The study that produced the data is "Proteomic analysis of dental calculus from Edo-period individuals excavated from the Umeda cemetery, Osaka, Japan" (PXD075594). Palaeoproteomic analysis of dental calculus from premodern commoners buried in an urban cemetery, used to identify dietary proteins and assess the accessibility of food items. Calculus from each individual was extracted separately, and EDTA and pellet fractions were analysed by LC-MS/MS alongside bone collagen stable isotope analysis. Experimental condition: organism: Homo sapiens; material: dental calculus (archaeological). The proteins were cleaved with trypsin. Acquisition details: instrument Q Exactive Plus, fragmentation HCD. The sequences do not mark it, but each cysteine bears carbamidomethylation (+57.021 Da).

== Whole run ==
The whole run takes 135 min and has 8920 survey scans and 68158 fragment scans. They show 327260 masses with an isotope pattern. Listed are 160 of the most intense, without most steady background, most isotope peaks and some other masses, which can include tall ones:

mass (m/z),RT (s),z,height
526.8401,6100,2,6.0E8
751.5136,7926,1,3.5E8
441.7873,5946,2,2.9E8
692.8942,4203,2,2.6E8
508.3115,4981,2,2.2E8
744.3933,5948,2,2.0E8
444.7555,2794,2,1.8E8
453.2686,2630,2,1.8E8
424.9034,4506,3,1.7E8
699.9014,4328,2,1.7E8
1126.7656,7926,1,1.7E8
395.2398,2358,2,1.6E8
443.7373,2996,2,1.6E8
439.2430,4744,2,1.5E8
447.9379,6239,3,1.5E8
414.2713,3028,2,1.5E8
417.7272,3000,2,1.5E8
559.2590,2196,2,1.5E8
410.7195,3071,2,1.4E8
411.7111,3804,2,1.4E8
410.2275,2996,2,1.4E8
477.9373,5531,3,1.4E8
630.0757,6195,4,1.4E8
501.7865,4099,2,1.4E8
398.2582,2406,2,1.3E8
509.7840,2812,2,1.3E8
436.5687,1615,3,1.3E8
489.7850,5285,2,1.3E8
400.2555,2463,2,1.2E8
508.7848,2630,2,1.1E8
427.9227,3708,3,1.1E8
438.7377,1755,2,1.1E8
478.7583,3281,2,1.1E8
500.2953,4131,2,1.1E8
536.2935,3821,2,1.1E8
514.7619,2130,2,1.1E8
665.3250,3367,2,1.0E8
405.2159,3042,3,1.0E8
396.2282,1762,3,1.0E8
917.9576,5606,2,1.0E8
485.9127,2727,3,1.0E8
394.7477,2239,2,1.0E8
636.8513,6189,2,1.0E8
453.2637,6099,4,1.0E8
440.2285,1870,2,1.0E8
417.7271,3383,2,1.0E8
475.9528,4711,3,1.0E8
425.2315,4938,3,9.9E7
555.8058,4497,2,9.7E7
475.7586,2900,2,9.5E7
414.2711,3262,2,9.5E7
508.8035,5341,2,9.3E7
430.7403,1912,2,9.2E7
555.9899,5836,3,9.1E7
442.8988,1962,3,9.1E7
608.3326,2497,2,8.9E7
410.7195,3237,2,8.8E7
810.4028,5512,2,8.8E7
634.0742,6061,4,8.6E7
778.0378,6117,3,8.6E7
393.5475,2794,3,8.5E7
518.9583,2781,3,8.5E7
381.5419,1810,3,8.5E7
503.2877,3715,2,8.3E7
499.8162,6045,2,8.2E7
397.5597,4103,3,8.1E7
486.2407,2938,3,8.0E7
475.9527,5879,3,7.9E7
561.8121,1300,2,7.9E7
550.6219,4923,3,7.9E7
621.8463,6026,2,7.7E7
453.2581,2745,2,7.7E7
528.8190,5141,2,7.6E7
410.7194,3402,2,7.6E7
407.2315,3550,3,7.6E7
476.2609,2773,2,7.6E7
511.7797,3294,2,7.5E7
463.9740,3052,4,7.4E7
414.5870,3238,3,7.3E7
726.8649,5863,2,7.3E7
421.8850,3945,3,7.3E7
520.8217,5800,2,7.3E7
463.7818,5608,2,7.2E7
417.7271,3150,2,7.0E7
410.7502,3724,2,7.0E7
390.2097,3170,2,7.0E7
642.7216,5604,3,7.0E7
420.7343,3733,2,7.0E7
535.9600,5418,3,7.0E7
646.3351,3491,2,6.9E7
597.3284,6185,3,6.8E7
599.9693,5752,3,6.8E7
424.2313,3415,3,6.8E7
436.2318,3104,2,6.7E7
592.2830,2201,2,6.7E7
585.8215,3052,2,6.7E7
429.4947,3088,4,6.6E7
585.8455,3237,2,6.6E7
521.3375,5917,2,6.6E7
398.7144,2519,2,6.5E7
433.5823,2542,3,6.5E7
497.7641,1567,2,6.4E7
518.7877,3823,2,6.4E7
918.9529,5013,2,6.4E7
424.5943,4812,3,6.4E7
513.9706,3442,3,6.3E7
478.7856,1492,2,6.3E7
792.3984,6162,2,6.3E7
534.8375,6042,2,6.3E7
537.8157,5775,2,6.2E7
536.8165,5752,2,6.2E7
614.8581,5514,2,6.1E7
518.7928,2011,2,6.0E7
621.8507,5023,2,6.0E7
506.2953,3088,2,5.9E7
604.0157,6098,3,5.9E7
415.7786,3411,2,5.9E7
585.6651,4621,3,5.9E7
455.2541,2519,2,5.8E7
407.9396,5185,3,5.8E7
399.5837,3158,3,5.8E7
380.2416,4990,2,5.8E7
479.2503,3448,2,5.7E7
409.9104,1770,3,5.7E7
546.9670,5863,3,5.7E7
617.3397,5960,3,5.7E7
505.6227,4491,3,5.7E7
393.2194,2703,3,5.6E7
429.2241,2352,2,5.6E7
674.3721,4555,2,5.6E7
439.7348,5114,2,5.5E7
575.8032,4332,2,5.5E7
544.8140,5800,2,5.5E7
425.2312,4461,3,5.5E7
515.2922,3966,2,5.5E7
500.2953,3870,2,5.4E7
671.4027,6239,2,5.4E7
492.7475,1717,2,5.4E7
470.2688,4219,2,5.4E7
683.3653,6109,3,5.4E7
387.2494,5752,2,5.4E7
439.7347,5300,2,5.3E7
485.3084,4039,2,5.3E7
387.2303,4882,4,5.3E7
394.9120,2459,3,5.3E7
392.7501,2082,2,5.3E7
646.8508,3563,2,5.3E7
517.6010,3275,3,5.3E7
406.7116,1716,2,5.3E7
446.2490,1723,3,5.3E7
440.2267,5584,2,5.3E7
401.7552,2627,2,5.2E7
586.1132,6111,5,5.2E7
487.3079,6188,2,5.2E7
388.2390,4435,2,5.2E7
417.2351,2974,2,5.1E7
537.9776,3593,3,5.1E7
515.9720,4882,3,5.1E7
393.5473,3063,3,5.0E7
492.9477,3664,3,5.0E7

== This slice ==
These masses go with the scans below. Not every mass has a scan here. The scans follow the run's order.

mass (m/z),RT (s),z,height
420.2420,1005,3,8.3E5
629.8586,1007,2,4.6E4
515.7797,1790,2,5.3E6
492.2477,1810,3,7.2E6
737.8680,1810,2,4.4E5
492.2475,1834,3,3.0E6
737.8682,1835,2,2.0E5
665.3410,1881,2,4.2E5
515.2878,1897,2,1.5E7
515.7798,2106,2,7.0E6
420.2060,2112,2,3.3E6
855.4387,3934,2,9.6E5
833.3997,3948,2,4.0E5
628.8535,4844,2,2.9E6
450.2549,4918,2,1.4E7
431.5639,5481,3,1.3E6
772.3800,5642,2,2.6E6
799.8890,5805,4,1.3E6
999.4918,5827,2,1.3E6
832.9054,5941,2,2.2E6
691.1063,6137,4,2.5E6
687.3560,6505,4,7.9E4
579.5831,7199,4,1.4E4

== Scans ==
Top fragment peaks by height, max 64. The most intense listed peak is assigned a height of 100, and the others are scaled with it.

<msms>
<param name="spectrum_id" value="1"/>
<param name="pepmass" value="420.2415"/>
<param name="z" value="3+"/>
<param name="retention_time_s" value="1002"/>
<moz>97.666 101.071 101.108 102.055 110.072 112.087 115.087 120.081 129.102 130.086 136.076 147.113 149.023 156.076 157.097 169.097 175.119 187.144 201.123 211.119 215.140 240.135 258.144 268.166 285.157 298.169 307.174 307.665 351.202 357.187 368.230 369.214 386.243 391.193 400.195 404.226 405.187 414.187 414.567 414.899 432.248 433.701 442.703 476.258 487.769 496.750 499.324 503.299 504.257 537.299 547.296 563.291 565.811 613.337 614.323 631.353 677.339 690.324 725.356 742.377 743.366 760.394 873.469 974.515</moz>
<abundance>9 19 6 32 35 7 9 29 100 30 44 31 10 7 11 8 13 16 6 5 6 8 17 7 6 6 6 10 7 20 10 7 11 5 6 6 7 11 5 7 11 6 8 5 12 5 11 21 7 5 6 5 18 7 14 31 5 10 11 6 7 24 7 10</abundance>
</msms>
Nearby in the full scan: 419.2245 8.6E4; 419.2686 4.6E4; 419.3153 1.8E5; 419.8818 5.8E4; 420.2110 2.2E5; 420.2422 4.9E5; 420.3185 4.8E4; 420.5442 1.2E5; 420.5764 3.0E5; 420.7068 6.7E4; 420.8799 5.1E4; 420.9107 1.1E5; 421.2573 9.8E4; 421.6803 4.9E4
Top candidate: KGVTLEQAREK (near certain)
Marked peaks:
* 129.10 = y1-H2O
* 102.06 = Imm-E
* 147.11 = y1
* 631.35 = y5
* 130.09 = y1-NH3
* 760.39 = y6
* 503.30 = y4
* 357.19 = int. ARE
* 101.07 = Imm-Q
* 565.81 = y10++
* 258.14 = y2-H2O
* 614.32 = y5-NH3
* 487.77 = y8++
* 432.25 = y3
* 386.24 = b4
* 499.32 = b5
* 368.23 = b4-H2O
* 307.67 = y5-NH3++
* 974.52 = y8
* 169.10 = b2-NH3
* 414.90 = prec-NH3+++ 13C
* 268.17 = b3-NH3
* 112.09 = Imm-R-NH3
* 369.21 = b4-NH3
* 873.47 = y7
* 743.37 = y6-NH3
* 613.34 = y5-H2O
* 742.38 = y6-H2O
* 307.17 = y5-H2O++
* 101.11 = a1
* 414.57 = prec-NH3+++
* 537.30 = y9++

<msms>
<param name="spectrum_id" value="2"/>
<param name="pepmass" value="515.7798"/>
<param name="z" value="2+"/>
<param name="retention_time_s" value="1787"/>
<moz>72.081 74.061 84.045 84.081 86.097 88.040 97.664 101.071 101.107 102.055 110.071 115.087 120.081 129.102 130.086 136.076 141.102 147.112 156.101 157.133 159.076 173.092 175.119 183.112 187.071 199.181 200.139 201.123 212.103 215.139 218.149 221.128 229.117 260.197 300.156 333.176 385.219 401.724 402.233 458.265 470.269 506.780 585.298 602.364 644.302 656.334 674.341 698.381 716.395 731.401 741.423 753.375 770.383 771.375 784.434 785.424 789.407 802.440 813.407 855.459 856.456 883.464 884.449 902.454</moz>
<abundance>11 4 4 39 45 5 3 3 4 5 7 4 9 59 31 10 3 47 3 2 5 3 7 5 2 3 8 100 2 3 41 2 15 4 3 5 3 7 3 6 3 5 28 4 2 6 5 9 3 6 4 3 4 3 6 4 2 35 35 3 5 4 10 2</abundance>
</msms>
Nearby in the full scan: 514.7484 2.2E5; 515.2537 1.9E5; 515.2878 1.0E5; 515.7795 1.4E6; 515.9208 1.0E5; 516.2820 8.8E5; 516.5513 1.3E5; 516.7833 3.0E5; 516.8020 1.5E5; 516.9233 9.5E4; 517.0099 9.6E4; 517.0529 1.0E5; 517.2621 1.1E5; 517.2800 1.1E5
Top candidate: DIAERLN[+0.9840]AK (near certain)
Marked peaks:
* 201.12 = a2
* 129.10 = y1-H2O
* 147.11 = y1
* 86.10 = Imm-L/I
* 218.15 = y2
* 84.08 = Imm-K-NH3
* 802.44 = y7
* 813.41 = b7
* 130.09 = y1-NH3
* 585.30 = b5
* 229.12 = b2
* 884.45 = b8
* 698.38 = b6
* 200.14 = y2-H2O
* 401.72 = y7++
* 731.40 = y6
* 784.43 = y7-H2O
* 458.27 = y8++
* 102.06 = Imm-E
* 856.46 = a8
* 333.18 = y3
* 88.04 = a1
* 159.08 = int. N[+0.9840]A-CO
* 602.36 = y5
* 101.11 = Imm-K
* 84.05 = Imm-E-H2O
* 385.22 = int. RLN[+0.9840]
* 470.27 = int. IAER
* 300.16 = b3
* 187.07 = int. N[+0.9840]A

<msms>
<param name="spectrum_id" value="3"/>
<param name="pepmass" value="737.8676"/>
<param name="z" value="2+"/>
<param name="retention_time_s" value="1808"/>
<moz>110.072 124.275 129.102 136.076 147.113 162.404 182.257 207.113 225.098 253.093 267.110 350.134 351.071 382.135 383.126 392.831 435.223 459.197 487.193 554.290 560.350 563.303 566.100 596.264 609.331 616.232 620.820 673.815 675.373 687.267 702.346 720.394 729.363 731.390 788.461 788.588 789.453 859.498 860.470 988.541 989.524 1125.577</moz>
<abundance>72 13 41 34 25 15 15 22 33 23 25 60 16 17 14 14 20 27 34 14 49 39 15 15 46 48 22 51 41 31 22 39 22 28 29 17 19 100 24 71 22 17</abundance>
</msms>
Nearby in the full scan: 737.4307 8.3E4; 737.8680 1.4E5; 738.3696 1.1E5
Top candidate: AYDHEAIDVSARK (near certain)
Marked peaks:
* 859.50 = y8
* 110.07 = Imm-H
* 988.54 = y9
* 350.13 = b3
* 560.35 = y5
* 616.23 = b5
* 129.10 = y1-H2O
* 675.37 = y6
* 563.30 = y10++
* 136.08 = Imm-Y
* 487.19 = b4
* 225.10 = int. DH-CO
* 687.27 = b6
* 788.46 = y7
* 459.20 = a4
* 267.11 = int. HE
* 147.11 = y1
* 253.09 = int. DH
* 620.82 = y11++
* 207.11 = a2
* 702.35 = y12++
* 382.14 = int. DHE
* 554.29 = y10-H2O++

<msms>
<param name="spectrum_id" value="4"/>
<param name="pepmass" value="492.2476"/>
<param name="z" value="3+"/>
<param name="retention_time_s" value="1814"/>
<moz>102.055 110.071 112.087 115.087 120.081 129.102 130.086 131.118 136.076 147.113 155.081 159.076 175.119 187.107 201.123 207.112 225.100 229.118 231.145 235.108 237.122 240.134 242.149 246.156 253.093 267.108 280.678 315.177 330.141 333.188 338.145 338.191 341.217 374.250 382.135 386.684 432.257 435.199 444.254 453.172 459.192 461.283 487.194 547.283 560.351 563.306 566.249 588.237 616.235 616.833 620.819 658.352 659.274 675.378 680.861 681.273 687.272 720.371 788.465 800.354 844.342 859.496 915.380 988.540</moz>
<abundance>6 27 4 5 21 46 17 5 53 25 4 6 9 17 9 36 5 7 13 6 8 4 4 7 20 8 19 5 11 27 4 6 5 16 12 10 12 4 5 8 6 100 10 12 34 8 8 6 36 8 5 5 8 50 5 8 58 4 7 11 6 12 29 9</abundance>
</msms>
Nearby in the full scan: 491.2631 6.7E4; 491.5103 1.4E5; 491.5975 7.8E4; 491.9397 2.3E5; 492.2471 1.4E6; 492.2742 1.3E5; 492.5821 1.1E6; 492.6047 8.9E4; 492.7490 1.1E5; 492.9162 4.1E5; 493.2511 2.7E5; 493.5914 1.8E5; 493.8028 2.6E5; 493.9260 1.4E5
The same neutral mass as scan 3, in a different charge state and at about the same time. Recurring here: scan 3's y1, y5, y6, y7, y8, y9, y10++ and y11++.
Top candidate: AYDHEAIDVSARK (near certain)
Marked peaks:
* 461.28 = y4
* 687.27 = b6
* 136.08 = Imm-Y
* 675.38 = y6
* 129.10 = y1-H2O
* 207.11 = a2
* 616.24 = b5
* 560.35 = y5
* 915.38 = b8
* 110.07 = Imm-H
* 147.11 = y1
* 253.09 = int. DH
* 280.68 = y5++
* 187.11 = int. VS
* 130.09 = y1-NH3
* 374.25 = y3
* 231.15 = y4++
* 859.50 = y8
* 382.14 = int. DHE
* 800.35 = b7
* 487.19 = b4
* 988.54 = y9
* 201.12 = int. ID-CO
* 659.27 = a6
* 453.17 = int. DHEA
* 267.11 = int. HE
* 563.31 = y10++
* 229.12 = int. ID
* 788.47 = y7
* 102.06 = Imm-E
* 235.11 = b2
* 588.24 = a5
* 159.08 = int. SA
* 338.19 = y6++
* 444.25 = y4-NH3
* 620.82 = y11++
* 225.10 = int. DH-CO
* 315.18 = int. SAR
* 658.35 = y6-NH3
* 338.15 = int. HEA
* 112.09 = Imm-R-NH3

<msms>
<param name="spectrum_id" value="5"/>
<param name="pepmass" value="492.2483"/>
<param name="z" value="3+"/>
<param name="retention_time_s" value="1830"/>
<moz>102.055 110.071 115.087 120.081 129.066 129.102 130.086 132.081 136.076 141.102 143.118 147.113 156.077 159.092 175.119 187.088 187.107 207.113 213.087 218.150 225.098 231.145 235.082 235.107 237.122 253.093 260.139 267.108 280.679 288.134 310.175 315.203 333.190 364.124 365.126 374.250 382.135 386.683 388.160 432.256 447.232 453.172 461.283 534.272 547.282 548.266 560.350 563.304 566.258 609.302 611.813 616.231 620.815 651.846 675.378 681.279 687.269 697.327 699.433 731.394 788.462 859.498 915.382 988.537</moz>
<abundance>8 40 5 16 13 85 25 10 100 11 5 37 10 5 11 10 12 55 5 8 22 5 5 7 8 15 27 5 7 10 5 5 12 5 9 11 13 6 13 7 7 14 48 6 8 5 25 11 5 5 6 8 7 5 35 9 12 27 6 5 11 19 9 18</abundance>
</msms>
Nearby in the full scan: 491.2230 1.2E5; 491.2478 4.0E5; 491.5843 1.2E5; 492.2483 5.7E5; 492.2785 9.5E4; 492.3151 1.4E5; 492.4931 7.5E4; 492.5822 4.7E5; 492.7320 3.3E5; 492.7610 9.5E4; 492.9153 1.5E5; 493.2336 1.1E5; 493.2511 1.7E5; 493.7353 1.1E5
Same precursor as scan 4 and at about the same time. Shared peaks include scan 4's y5, y5++, y6, y7, y8, y9, y10++ and y11++.
Top candidate: AYDHEAIDVSARK (near certain)
Marked peaks:
* 136.08 = Imm-Y
* 129.10 = y1-H2O
* 207.11 = a2
* 461.28 = y4
* 110.07 = Imm-H
* 147.11 = y1
* 675.38 = y6
* 130.09 = y1-NH3
* 560.35 = y5
* 225.10 = int. DH-CO
* 859.50 = y8
* 988.54 = y9
* 253.09 = int. DH
* 453.17 = int. DHEA
* 382.14 = int. DHE
* 687.27 = b6
* 187.11 = int. VS
* 374.25 = y3
* 788.46 = y7
* 563.30 = y10++
* 915.38 = b8
* 102.06 = Imm-E
* 616.23 = b5
* 280.68 = y5++
* 235.11 = b2
* 620.82 = y11++
* 611.81 = y11-H2O++
* 231.15 = y4++
* 267.11 = int. HE
* 364.12 = int. DHE-H2O

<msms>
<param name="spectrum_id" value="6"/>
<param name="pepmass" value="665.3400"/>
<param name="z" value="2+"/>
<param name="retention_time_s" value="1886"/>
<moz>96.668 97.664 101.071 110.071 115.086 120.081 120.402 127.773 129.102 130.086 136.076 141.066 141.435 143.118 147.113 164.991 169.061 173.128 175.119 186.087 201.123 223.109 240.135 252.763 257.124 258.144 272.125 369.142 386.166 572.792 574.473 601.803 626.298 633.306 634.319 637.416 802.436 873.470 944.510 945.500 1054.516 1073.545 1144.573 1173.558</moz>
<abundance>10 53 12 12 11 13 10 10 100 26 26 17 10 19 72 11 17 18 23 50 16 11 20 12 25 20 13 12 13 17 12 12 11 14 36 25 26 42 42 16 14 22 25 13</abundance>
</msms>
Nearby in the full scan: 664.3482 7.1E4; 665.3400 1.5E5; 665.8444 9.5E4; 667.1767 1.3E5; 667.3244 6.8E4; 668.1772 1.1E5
Top candidate: no reliable match

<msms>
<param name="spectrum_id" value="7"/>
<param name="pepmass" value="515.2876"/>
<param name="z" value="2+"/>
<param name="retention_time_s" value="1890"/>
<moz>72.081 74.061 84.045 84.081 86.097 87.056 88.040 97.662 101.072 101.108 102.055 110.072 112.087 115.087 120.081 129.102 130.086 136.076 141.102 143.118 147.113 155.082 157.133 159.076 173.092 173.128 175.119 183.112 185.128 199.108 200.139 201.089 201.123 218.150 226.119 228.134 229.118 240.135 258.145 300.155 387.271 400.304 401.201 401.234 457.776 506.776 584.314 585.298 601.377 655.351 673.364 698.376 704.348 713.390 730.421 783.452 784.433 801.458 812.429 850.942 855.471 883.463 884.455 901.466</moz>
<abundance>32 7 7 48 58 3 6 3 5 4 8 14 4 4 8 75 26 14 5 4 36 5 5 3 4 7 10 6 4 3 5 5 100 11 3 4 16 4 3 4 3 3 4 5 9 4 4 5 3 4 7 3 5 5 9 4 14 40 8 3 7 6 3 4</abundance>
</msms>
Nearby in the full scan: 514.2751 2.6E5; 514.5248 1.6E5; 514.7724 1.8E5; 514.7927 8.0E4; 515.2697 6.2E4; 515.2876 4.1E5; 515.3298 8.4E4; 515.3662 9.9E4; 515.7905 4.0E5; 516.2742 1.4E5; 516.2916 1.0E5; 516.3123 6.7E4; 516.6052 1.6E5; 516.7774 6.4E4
Compared with scan 2, the neutral mass is about 0.98 Da lighter. Recurring here: scan 2's b2, b3, b5, b6, y1 and y2. Moved by the same mass: scan 2's b7 to 812.43, b8 to 883.46, y5 to 601.38, y6 to 730.42, y7 to 801.46.
Top candidate: DIAERLNAK (near certain)
Marked peaks:
* 201.12 = a2
* 129.10 = y1-H2O
* 86.10 = Imm-L/I
* 84.08 = Imm-K-NH3
* 801.46 = y7
* 147.11 = y1
* 130.09 = y1-NH3
* 229.12 = b2
* 784.43 = y7-NH3
* 218.15 = y2
* 730.42 = y6
* 457.78 = y8++
* 812.43 = b7
* 102.06 = Imm-E
* 84.05 = Imm-E-H2O
* 855.47 = a8
* 883.46 = b8
* 88.04 = a1
* 585.30 = b5
* 401.23 = y7++
* 713.39 = y6-NH3
* 157.13 = int. IA-CO
* 200.14 = y2-H2O
* 506.78 = prec-NH3++
* 783.45 = y7-H2O
* 228.13 = int. LN
* 101.11 = Imm-K
* 112.09 = Imm-R-NH3
* 300.16 = b3
* 185.13 = int. IA
* 698.38 = b6
* 87.06 = Imm-N
* 601.38 = y5

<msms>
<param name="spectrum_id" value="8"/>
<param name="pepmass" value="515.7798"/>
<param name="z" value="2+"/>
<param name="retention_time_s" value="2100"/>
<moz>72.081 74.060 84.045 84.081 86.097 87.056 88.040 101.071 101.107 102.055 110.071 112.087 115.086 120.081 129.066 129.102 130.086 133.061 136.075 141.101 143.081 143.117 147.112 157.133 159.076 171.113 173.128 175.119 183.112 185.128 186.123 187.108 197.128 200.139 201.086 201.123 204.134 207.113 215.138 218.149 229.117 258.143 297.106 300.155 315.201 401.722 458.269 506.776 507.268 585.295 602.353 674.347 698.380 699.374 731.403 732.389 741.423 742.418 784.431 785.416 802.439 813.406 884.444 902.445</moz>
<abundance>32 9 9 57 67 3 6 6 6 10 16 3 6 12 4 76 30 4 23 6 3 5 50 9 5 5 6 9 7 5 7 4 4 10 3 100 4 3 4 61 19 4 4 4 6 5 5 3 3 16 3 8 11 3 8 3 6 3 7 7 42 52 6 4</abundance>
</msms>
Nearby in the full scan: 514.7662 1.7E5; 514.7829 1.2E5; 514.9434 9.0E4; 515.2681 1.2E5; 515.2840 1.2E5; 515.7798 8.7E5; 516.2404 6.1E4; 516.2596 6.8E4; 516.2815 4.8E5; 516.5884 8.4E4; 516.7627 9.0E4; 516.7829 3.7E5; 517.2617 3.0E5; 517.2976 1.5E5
The same precursor as scan 2, but 5 min later. Shared peaks include scan 2's b7, b8, y1, y2, y6, y7, y7++ and y8++.
Top candidate: DIAERLN[+0.9840]AK (near certain)
Marked peaks:
* 201.12 = a2
* 129.10 = y1-H2O
* 86.10 = Imm-L/I
* 218.15 = y2
* 84.08 = Imm-K-NH3
* 813.41 = b7
* 147.11 = y1
* 802.44 = y7
* 130.09 = y1-NH3
* 229.12 = b2
* 585.30 = b5
* 698.38 = b6
* 200.14 = y2-H2O
* 102.06 = Imm-E
* 157.13 = int. IA-CO
* 84.05 = Imm-E-H2O
* 731.40 = y6
* 784.43 = y7-H2O
* 785.42 = y7-NH3
* 88.04 = a1
* 101.11 = Imm-K
* 884.44 = b8
* 401.72 = y7++
* 458.27 = y8++
* 185.13 = int. IA
* 300.16 = b3
* 507.27 = prec-NH3++
* 201.09 = int. AE
* 112.09 = Imm-R-NH3
* 506.78 = prec-H2O++

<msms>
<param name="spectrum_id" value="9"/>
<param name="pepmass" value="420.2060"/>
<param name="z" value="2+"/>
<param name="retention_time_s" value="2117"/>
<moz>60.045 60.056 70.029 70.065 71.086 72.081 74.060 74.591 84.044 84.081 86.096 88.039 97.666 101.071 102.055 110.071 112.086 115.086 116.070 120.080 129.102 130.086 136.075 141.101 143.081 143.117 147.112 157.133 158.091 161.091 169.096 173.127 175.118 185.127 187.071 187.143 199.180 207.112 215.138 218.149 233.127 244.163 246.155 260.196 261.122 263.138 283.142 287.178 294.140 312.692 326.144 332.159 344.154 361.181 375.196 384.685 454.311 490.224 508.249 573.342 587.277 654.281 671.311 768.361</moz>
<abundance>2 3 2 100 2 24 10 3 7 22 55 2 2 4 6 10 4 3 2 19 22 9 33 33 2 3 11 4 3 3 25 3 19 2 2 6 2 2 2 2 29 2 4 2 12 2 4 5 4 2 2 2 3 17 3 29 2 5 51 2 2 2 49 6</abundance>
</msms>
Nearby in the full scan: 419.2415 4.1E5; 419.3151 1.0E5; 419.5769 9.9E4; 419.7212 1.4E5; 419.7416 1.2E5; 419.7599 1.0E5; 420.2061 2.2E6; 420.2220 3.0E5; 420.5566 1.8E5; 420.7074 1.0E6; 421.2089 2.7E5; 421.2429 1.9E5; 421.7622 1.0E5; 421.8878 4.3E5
Top candidate: APYFGER (likely)
Marked peaks:
* 70.07 = Imm-P
* 508.25 = y4
* 671.31 = y5
* 141.10 = a2
* 136.08 = Imm-Y
* 384.69 = y6++
* 233.13 = int. PY-CO
* 169.10 = b2
* 175.12 = y1
* 120.08 = Imm-F
* 361.18 = y3
* 261.12 = int. PY
* 84.04 = Imm-E-H2O
* 768.36 = y6
* 102.06 = Imm-E
* 112.09 = Imm-R-NH3
* 344.15 = y3-NH3
* 158.09 = y1-NH3
* 654.28 = y5-NH3
* 332.16 = b3
* 187.07 = int. GE

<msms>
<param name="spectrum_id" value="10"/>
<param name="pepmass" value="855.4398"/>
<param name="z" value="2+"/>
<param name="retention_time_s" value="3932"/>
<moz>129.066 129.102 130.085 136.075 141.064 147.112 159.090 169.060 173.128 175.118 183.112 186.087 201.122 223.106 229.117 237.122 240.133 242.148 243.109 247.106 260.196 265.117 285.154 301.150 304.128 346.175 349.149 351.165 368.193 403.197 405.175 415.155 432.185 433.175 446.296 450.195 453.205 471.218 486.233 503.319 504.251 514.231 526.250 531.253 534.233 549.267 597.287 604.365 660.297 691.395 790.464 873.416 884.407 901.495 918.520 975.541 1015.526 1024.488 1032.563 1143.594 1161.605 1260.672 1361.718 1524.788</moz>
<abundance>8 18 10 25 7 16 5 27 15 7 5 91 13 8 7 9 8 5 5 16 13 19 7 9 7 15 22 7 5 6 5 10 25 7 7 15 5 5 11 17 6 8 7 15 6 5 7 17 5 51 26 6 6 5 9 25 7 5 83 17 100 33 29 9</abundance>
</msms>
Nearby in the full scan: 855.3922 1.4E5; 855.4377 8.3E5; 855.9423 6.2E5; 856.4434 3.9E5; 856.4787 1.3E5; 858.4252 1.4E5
Top candidate: GQYTVEGGQVSTGSVLK (near certain)
Marked peaks:
* 1161.61 = y12
* 186.09 = b2
* 1032.56 = y11
* 691.40 = y7
* 1260.67 = y13
* 1361.72 = y14
* 169.06 = b2-NH3
* 790.46 = y8
* 432.19 = b4-H2O
* 975.54 = y10
* 136.08 = Imm-Y
* 349.15 = b3
* 265.12 = int. YT
* 129.10 = y1-H2O
* 503.32 = y5
* 1143.59 = y12-H2O
* 604.37 = y6
* 247.11 = int. YT-H2O
* 147.11 = y1
* 531.25 = b5-H2O
* 450.20 = b4
* 173.13 = int. TV-CO
* 201.12 = int. TV
* 260.20 = y2
* 130.09 = y1-NH3
* 237.12 = int. YT-CO
* 1524.79 = y15
* 918.52 = y9
* 229.12 = int. VE
* 285.15 = int. GQV
* 433.18 = b4-NH3
* 446.30 = y4
* 1015.53 = y11-NH3
* 660.30 = b6-H2O
* 183.11 = int. TV-H2O
* 901.50 = y9-NH3
* 549.27 = b5
* 243.11 = int. GGQ

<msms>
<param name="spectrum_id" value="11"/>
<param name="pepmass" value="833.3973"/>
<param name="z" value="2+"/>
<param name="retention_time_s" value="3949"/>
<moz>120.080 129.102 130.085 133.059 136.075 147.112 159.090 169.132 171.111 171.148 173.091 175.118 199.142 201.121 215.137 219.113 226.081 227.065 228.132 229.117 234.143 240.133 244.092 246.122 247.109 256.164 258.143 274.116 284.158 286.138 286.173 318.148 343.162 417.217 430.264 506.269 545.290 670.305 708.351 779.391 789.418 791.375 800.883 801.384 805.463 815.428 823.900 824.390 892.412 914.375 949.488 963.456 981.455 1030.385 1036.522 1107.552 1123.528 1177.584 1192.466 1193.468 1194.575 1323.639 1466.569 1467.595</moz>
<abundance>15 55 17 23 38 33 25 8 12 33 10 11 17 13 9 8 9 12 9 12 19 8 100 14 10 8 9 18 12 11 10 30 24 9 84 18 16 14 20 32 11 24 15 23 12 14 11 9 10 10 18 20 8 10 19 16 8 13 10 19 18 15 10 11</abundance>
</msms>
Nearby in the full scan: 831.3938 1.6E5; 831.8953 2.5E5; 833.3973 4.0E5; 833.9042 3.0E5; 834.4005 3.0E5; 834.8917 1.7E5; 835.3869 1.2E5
Top candidate: DQVESASGIAYDPVSK (very likely)
Marked peaks:
* 244.09 = b2
* 430.26 = y4
* 129.10 = y1-H2O
* 136.08 = Imm-Y
* 147.11 = y1
* 779.39 = y7
* 343.16 = b3
* 708.35 = y6
* 234.14 = y2
* 1036.52 = y10
* 949.49 = y9
* 130.09 = y1-NH3
* 545.29 = y5
* 1107.55 = y11
* 1323.64 = y13
* 201.12 = int. VE-CO
* 1177.58 = y12-NH3
* 229.12 = int. VE
* 171.11 = int. GI
* 227.07 = b2-NH3
* 284.16 = int. PVS
* 824.39 = prec-H2O++
* 226.08 = b2-H2O
* 228.13 = int. QV
* 258.14 = int. SGI
* 240.13 = int. SGI-H2O

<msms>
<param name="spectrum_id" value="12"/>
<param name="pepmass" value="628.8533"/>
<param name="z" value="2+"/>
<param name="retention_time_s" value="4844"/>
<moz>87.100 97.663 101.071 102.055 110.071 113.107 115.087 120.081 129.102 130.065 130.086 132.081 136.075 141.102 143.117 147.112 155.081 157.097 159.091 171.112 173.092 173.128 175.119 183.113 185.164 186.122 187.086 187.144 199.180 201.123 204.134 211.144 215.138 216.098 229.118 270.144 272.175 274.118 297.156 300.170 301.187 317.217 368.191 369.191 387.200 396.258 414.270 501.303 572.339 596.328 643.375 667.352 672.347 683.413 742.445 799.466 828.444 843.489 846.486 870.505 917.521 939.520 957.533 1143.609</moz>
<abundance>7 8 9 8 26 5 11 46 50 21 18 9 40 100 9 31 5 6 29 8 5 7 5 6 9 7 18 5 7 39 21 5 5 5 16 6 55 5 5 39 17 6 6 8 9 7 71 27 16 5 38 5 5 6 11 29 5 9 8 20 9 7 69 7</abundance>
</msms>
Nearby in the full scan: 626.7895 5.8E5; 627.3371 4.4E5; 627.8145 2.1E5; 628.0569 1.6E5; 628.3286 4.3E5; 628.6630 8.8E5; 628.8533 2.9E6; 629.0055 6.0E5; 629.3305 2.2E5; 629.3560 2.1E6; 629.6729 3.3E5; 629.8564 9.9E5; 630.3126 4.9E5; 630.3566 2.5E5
Top candidate: IWSAGVAASPLGK (near certain)
Marked peaks:
* 414.27 = y4
* 957.53 = y11
* 272.18 = a2
* 129.10 = y1-H2O
* 300.17 = b2
* 643.38 = y7
* 147.11 = y1
* 159.09 = Imm-W
* 799.47 = y9
* 501.30 = y5
* 204.13 = y2
* 870.51 = y10
* 130.09 = y1-NH3
* 572.34 = y6
* 742.45 = y8
* 143.12 = int. VA-CO
* 387.20 = b3
* 171.11 = int. VA
* 369.19 = b3-H2O
* 396.26 = y4-H2O
* 186.12 = y2-H2O
* 939.52 = y11-H2O
* 1143.61 = y12
* 157.10 = int. GV
* 317.22 = y3
* 216.10 = int. SAG
* 274.12 = int. WS
* 667.35 = b7-H2O
* 211.14 = int. PL

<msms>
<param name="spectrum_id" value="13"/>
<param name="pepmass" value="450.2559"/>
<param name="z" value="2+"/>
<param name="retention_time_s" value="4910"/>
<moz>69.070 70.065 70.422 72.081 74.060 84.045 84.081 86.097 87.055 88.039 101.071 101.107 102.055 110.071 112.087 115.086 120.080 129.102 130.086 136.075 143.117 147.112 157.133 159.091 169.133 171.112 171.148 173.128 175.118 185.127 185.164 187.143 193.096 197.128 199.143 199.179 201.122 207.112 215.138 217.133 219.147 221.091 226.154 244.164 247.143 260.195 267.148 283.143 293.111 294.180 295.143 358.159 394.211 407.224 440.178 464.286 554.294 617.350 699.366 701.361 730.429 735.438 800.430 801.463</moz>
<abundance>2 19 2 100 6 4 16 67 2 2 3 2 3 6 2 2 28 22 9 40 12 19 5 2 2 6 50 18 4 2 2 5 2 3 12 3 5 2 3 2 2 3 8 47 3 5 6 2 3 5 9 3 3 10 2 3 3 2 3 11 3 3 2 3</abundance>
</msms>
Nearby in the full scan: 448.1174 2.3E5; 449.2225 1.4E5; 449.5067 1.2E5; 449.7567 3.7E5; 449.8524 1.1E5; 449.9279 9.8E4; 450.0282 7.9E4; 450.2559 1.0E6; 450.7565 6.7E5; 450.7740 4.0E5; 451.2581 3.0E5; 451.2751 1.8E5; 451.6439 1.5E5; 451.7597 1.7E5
Top candidate: VVFFYPK (near certain)
Marked peaks:
* 72.08 = Imm-V
* 171.15 = a2
* 244.16 = y2
* 136.08 = Imm-Y
* 120.08 = Imm-F
* 129.10 = y1-H2O
* 147.11 = y1
* 70.07 = Imm-P
* 84.08 = Imm-K-NH3
* 199.14 = b2
* 701.36 = y5
* 407.22 = y3
* 130.09 = y1-NH3
* 295.14 = int. FF
* 226.15 = y2-H2O
* 267.15 = int. FF-CO
* 554.29 = y4
* 394.21 = int. VFF
* 247.14 = int. VF
* 800.43 = y6
* 219.15 = int. VF-CO
* 101.11 = Imm-K

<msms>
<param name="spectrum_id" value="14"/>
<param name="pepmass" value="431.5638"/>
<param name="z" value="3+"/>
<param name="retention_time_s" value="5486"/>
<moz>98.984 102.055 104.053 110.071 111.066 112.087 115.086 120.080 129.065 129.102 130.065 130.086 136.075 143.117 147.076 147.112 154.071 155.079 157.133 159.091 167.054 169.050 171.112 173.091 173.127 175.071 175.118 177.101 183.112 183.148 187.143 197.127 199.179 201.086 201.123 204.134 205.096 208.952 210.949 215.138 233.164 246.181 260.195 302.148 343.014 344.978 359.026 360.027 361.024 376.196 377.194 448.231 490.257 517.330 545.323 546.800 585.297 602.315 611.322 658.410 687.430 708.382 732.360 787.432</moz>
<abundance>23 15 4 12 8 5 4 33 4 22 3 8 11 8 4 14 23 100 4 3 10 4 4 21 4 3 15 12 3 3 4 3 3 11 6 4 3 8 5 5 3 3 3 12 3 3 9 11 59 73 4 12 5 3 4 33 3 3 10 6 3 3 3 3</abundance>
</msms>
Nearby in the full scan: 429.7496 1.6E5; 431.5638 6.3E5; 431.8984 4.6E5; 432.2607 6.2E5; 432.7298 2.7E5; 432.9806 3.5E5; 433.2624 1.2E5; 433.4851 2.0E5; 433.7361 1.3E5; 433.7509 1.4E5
Top candidate: AELDRFIAAMR (near certain)
Marked peaks:
* 546.80 = y9++
* 120.08 = Imm-F
* 173.09 = a2
* 175.12 = y1
* 102.06 = Imm-E
* 448.23 = y4
* 201.09 = b2
* 611.32 = y10++
* 490.26 = y8++
* 112.09 = Imm-R-NH3
* 104.05 = Imm-M
* 377.19 = y3
* 708.38 = y6
* 602.32 = y10-H2O++
* 732.36 = b6
* 585.30 = b5

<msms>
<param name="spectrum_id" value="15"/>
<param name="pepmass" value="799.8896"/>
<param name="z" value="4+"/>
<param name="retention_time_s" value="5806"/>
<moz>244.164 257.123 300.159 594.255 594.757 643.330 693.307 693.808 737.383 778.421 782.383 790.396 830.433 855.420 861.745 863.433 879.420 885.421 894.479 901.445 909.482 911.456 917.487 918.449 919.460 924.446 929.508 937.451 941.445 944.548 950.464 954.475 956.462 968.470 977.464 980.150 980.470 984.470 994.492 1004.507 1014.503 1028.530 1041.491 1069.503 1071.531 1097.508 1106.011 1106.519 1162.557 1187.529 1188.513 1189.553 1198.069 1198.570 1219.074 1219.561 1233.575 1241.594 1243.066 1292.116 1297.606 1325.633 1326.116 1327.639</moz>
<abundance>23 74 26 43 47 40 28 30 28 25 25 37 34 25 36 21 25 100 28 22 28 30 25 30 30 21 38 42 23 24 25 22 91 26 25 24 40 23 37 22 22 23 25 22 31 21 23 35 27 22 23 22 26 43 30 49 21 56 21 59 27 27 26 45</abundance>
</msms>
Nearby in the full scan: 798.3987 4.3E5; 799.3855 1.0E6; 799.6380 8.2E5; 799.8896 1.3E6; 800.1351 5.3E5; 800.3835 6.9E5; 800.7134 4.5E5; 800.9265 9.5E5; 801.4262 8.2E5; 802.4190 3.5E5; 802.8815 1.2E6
Top candidate: AANAGGVATSALEMEQNAGRTRWDFATAEAK selected as M+2 (near certain)
Marked peaks:
* 885.42 = y24+++
* 956.46 = y27+++
* 257.12 = b3
* 1292.12 = y23++
* 1241.59 = y22++
* 1327.64 = y24++
* 1198.57 = y21++ 13C
* 937.45 = y26+++
* 790.40 = y14++
* 861.75 = y23+++
* 1106.52 = y19++ 13C
* 911.46 = y16++
* 918.45 = y25+++
* 737.38 = y7
* 1162.56 = y20++
* 1198.07 = y21++
* 782.38 = b10-H2O
* 950.46 = b20++
* 1041.49 = y18++
* 980.15 = y28+++
* 941.45 = b20-H2O++
* 1106.01 = y19++
* 1189.55 = y21-NH3++
* 1097.51 = y19-NH3++

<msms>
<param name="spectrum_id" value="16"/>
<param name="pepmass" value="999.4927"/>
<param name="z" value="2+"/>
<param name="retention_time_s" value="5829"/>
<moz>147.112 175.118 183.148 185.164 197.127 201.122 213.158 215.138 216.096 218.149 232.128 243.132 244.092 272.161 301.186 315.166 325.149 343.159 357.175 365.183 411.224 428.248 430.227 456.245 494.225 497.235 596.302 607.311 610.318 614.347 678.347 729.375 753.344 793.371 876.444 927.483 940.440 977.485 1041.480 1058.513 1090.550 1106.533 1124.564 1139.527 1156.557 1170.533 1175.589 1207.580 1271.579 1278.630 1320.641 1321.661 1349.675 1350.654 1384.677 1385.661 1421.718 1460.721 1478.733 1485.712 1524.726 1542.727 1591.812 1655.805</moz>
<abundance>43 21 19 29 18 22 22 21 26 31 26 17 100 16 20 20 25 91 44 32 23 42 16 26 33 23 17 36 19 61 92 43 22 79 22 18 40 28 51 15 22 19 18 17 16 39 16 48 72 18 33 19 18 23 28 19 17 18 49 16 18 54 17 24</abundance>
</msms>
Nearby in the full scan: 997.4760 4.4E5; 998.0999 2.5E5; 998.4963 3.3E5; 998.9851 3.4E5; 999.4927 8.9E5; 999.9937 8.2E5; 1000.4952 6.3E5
Top candidate: VN[+0.9840]QIGTLTETFDAIEM[+15.9949]AK (very likely); or VNQ[+0.9840]IGTLTETFDAIEM[+15.9949]AK (long shot)
The site of the modification is ambiguous.
Marked peaks (first sequence):
* 244.09 = int. N[+0.9840]Q
* 678.35 = y6
* 343.16 = b3
* 793.37 = y7
* 1271.58 = y11
* 614.35 = y6-CH4SO
* 1542.73 = y14
* 1041.48 = y9
* 1478.73 = y14-CH4SO
* 1207.58 = y11-CH4SO
* 357.18 = int. N[+0.9840]QI
* 729.38 = y7-CH4SO
* 147.11 = y1
* 428.25 = a4
* 940.44 = y8
* 1170.53 = y10
* 607.31 = y5
* 494.23 = y4
* 1320.64 = b12
* 365.18 = y3
* 218.15 = y2
* 977.49 = y9-CH4SO
* 1384.68 = y12
* 216.10 = int. N[+0.9840]Q-CO
* 456.25 = b4
* 325.15 = b3-H2O
* 1655.81 = y15
* 201.12 = y2-NH3
* 876.44 = y8-CH4SO
* 215.14 = int. TL
* 315.17 = a3
* 301.19 = y3-CH4SO
* 1106.53 = y10-CH4SO
* 1524.73 = y14-H2O
* 197.13 = int. TL-H2O
* 1591.81 = y15-CH4SO
* 596.30 = b6-H2O
* 243.13 = int. IE
* 1421.72 = y13-CH4SO
* 430.23 = y4-CH4SO
* 272.16 = int. IGT
* 1485.71 = y13

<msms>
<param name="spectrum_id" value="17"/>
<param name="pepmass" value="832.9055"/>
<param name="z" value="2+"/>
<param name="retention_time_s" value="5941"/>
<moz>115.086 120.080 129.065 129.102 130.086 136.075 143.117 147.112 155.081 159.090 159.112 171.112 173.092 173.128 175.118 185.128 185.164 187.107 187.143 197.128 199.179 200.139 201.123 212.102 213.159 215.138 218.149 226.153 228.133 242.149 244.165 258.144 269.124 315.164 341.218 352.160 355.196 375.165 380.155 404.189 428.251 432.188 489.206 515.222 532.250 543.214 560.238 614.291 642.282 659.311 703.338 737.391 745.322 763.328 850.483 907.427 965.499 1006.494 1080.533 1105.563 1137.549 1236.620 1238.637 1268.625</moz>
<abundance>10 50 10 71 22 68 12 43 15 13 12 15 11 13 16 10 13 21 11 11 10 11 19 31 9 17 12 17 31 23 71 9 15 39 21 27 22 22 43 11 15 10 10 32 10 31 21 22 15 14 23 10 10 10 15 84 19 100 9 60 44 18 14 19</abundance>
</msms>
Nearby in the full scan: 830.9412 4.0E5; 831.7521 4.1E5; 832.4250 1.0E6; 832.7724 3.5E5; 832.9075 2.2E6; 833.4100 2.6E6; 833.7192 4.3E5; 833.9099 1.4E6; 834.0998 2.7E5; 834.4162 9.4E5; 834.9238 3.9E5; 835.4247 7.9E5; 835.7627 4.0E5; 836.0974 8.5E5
Top candidate: AGGPNYVVGFGSWEPK (near certain)
Marked peaks:
* 1006.49 = y9
* 907.43 = y8
* 129.10 = y1-H2O
* 244.17 = y2
* 136.08 = Imm-Y
* 1105.56 = y10
* 120.08 = Imm-F
* 380.16 = b5-NH3
* 147.11 = y1
* 212.10 = int. PN
* 543.21 = b6-NH3
* 703.34 = y6
* 375.17 = int. PNY
* 355.20 = y3-H2O
* 130.09 = y1-NH3
* 560.24 = b6
* 1268.63 = y11
* 226.15 = y2-H2O
* 269.12 = int. GPN
* 155.08 = int. GP
* 642.28 = b7-NH3
* 659.31 = b7
* 159.09 = Imm-W
* 532.25 = a6
* 432.19 = int. GPNY
* 129.07 = b2

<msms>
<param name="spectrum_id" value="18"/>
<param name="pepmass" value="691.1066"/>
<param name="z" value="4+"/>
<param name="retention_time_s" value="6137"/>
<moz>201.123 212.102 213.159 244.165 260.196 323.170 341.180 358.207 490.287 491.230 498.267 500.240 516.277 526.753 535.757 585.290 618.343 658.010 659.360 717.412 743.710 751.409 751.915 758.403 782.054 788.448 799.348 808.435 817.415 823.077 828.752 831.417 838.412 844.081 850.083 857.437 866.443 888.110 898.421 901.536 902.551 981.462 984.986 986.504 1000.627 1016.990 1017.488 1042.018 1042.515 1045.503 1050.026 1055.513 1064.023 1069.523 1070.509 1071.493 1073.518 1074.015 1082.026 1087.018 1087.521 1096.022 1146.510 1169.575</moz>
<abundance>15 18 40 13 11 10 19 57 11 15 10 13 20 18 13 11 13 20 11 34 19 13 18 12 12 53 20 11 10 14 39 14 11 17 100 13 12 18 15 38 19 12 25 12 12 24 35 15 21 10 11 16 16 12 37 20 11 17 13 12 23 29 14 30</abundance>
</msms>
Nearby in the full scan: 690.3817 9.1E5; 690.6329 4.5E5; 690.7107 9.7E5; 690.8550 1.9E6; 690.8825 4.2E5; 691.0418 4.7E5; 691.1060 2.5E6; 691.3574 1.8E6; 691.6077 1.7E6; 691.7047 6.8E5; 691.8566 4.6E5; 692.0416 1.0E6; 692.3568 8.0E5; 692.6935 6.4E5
Top candidate: VIGFDAADQRGLDRLM[+15.9949]IELDGTPNK selected as M+1 (very likely)
Marked peaks:
* 850.08 = y23+++
* 358.21 = y3
* 213.16 = b2
* 516.28 = y5
* 658.01 = y17+++
* 743.71 = y20+++
* 341.18 = y3-NH3
* 1055.51 = b10-H2O
* 782.05 = y21+++
* 986.50 = y9
* 498.27 = y5-H2O

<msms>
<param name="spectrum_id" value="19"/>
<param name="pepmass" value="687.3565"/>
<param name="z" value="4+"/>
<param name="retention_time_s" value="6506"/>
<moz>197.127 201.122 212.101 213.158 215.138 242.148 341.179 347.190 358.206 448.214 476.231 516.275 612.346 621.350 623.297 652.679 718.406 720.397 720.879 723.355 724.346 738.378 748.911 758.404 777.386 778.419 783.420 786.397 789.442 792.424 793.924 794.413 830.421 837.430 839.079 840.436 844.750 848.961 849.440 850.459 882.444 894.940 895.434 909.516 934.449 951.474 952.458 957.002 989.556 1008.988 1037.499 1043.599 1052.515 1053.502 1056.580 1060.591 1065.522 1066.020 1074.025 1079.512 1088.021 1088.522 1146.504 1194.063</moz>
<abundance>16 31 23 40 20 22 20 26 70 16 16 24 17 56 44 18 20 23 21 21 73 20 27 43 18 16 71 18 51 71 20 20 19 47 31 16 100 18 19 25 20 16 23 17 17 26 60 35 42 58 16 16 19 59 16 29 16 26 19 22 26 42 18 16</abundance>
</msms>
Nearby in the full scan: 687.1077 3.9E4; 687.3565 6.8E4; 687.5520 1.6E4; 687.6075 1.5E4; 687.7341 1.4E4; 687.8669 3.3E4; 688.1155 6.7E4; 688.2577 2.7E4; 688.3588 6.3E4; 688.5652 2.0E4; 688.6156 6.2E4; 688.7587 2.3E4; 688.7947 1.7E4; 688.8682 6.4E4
Top candidate: VIGFDAADQRGLDRLMIELDGTPNK selected as M+2 (likely)
Marked peaks:
* 844.75 = y23+++
* 358.21 = y3
* 213.16 = b2
* 516.28 = y5
* 882.44 = y24+++
* 738.38 = y20+++
* 341.18 = y3-NH3
* 652.68 = y17+++

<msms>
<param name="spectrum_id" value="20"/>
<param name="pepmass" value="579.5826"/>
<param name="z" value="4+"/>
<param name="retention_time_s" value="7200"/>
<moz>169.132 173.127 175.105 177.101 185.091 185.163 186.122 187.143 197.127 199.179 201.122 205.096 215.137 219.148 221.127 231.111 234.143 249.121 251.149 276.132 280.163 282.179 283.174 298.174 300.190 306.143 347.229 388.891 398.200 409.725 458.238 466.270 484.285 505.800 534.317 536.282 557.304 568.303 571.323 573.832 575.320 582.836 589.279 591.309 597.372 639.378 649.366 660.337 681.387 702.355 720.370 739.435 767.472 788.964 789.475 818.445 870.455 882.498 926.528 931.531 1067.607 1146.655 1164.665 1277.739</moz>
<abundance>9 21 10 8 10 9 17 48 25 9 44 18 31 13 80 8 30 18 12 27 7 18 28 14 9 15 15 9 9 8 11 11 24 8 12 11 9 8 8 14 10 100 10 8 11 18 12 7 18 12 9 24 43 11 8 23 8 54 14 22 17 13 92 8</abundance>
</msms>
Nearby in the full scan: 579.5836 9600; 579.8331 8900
Top candidate: ITTFGAFVSLLPGKDGLLHISK selected as M+1 (near certain)
Marked peaks:
* 582.84 = y11++
* 1164.67 = y11
* 221.13 = int. TF-CO
* 882.50 = y8
* 187.14 = a2
* 201.12 = int. SL
* 767.47 = y7
* 215.14 = b2
* 234.14 = y2
* 283.17 = int. PGK
* 276.13 = int. FGA
* 197.13 = b2-H2O
* 739.44 = y14++
* 484.29 = y4
* 173.13 = int. SL-CO
* 205.10 = int. FG
* 282.18 = int. VSL-H2O
* 249.12 = int. TF
* 639.38 = y12++
* 1067.61 = y10
* 186.12 = int. GK
* 347.23 = y3
* 306.14 = int. TFG
* 573.83 = y11-H2O++
* 926.53 = y18++
* 298.17 = b3-H2O
* 1146.66 = y11-H2O
* 251.15 = int. LH
* 597.37 = y5
* 466.27 = y4-H2O
* 788.96 = y15++
* 398.20 = int. PGKD
* 300.19 = int. VSL
* 388.89 = y11+++
* 720.37 = b7-H2O
* 568.30 = int. PGKDGL
* 231.11 = int. TF-H2O
* 505.80 = y9++
* 591.31 = b6
* 1277.74 = y12
* 177.10 = int. FG-CO

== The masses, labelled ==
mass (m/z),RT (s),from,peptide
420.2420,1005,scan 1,KGVTLEQAREK
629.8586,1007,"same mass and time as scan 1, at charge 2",KGVTLEQAREK
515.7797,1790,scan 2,DIAERLN[+0.9840]AK
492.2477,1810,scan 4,AYDHEAIDVSARK
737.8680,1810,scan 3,AYDHEAIDVSARK
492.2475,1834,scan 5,AYDHEAIDVSARK
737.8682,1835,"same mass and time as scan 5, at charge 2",AYDHEAIDVSARK
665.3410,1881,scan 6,unknown
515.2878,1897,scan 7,DIAERLNAK
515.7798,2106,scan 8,DIAERLN[+0.9840]AK
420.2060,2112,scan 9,APYFGER (uncertain)
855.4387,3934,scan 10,GQYTVEGGQVSTGSVLK
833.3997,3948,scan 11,DQVESASGIAYDPVSK
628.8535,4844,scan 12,IWSAGVAASPLGK
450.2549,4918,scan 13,VVFFYPK
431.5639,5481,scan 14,AELDRFIAAMR
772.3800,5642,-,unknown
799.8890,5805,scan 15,AANAGGVATSALEMEQNAGRTRWDFATAEAK selected as M+2
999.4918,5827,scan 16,VN[+0.9840]QIGTLTETFDAIEM[+15.9949]AK (site uncertain)
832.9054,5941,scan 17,AGGPNYVVGFGSWEPK
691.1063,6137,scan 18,VIGFDAADQRGLDRLM[+15.9949]IELDGTPNK selected as M+1
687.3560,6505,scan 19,VIGFDAADQRGLDRLMIELDGTPNK selected as M+2 (uncertain)
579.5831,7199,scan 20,ITTFGAFVSLLPGKDGLLHISK selected as M+1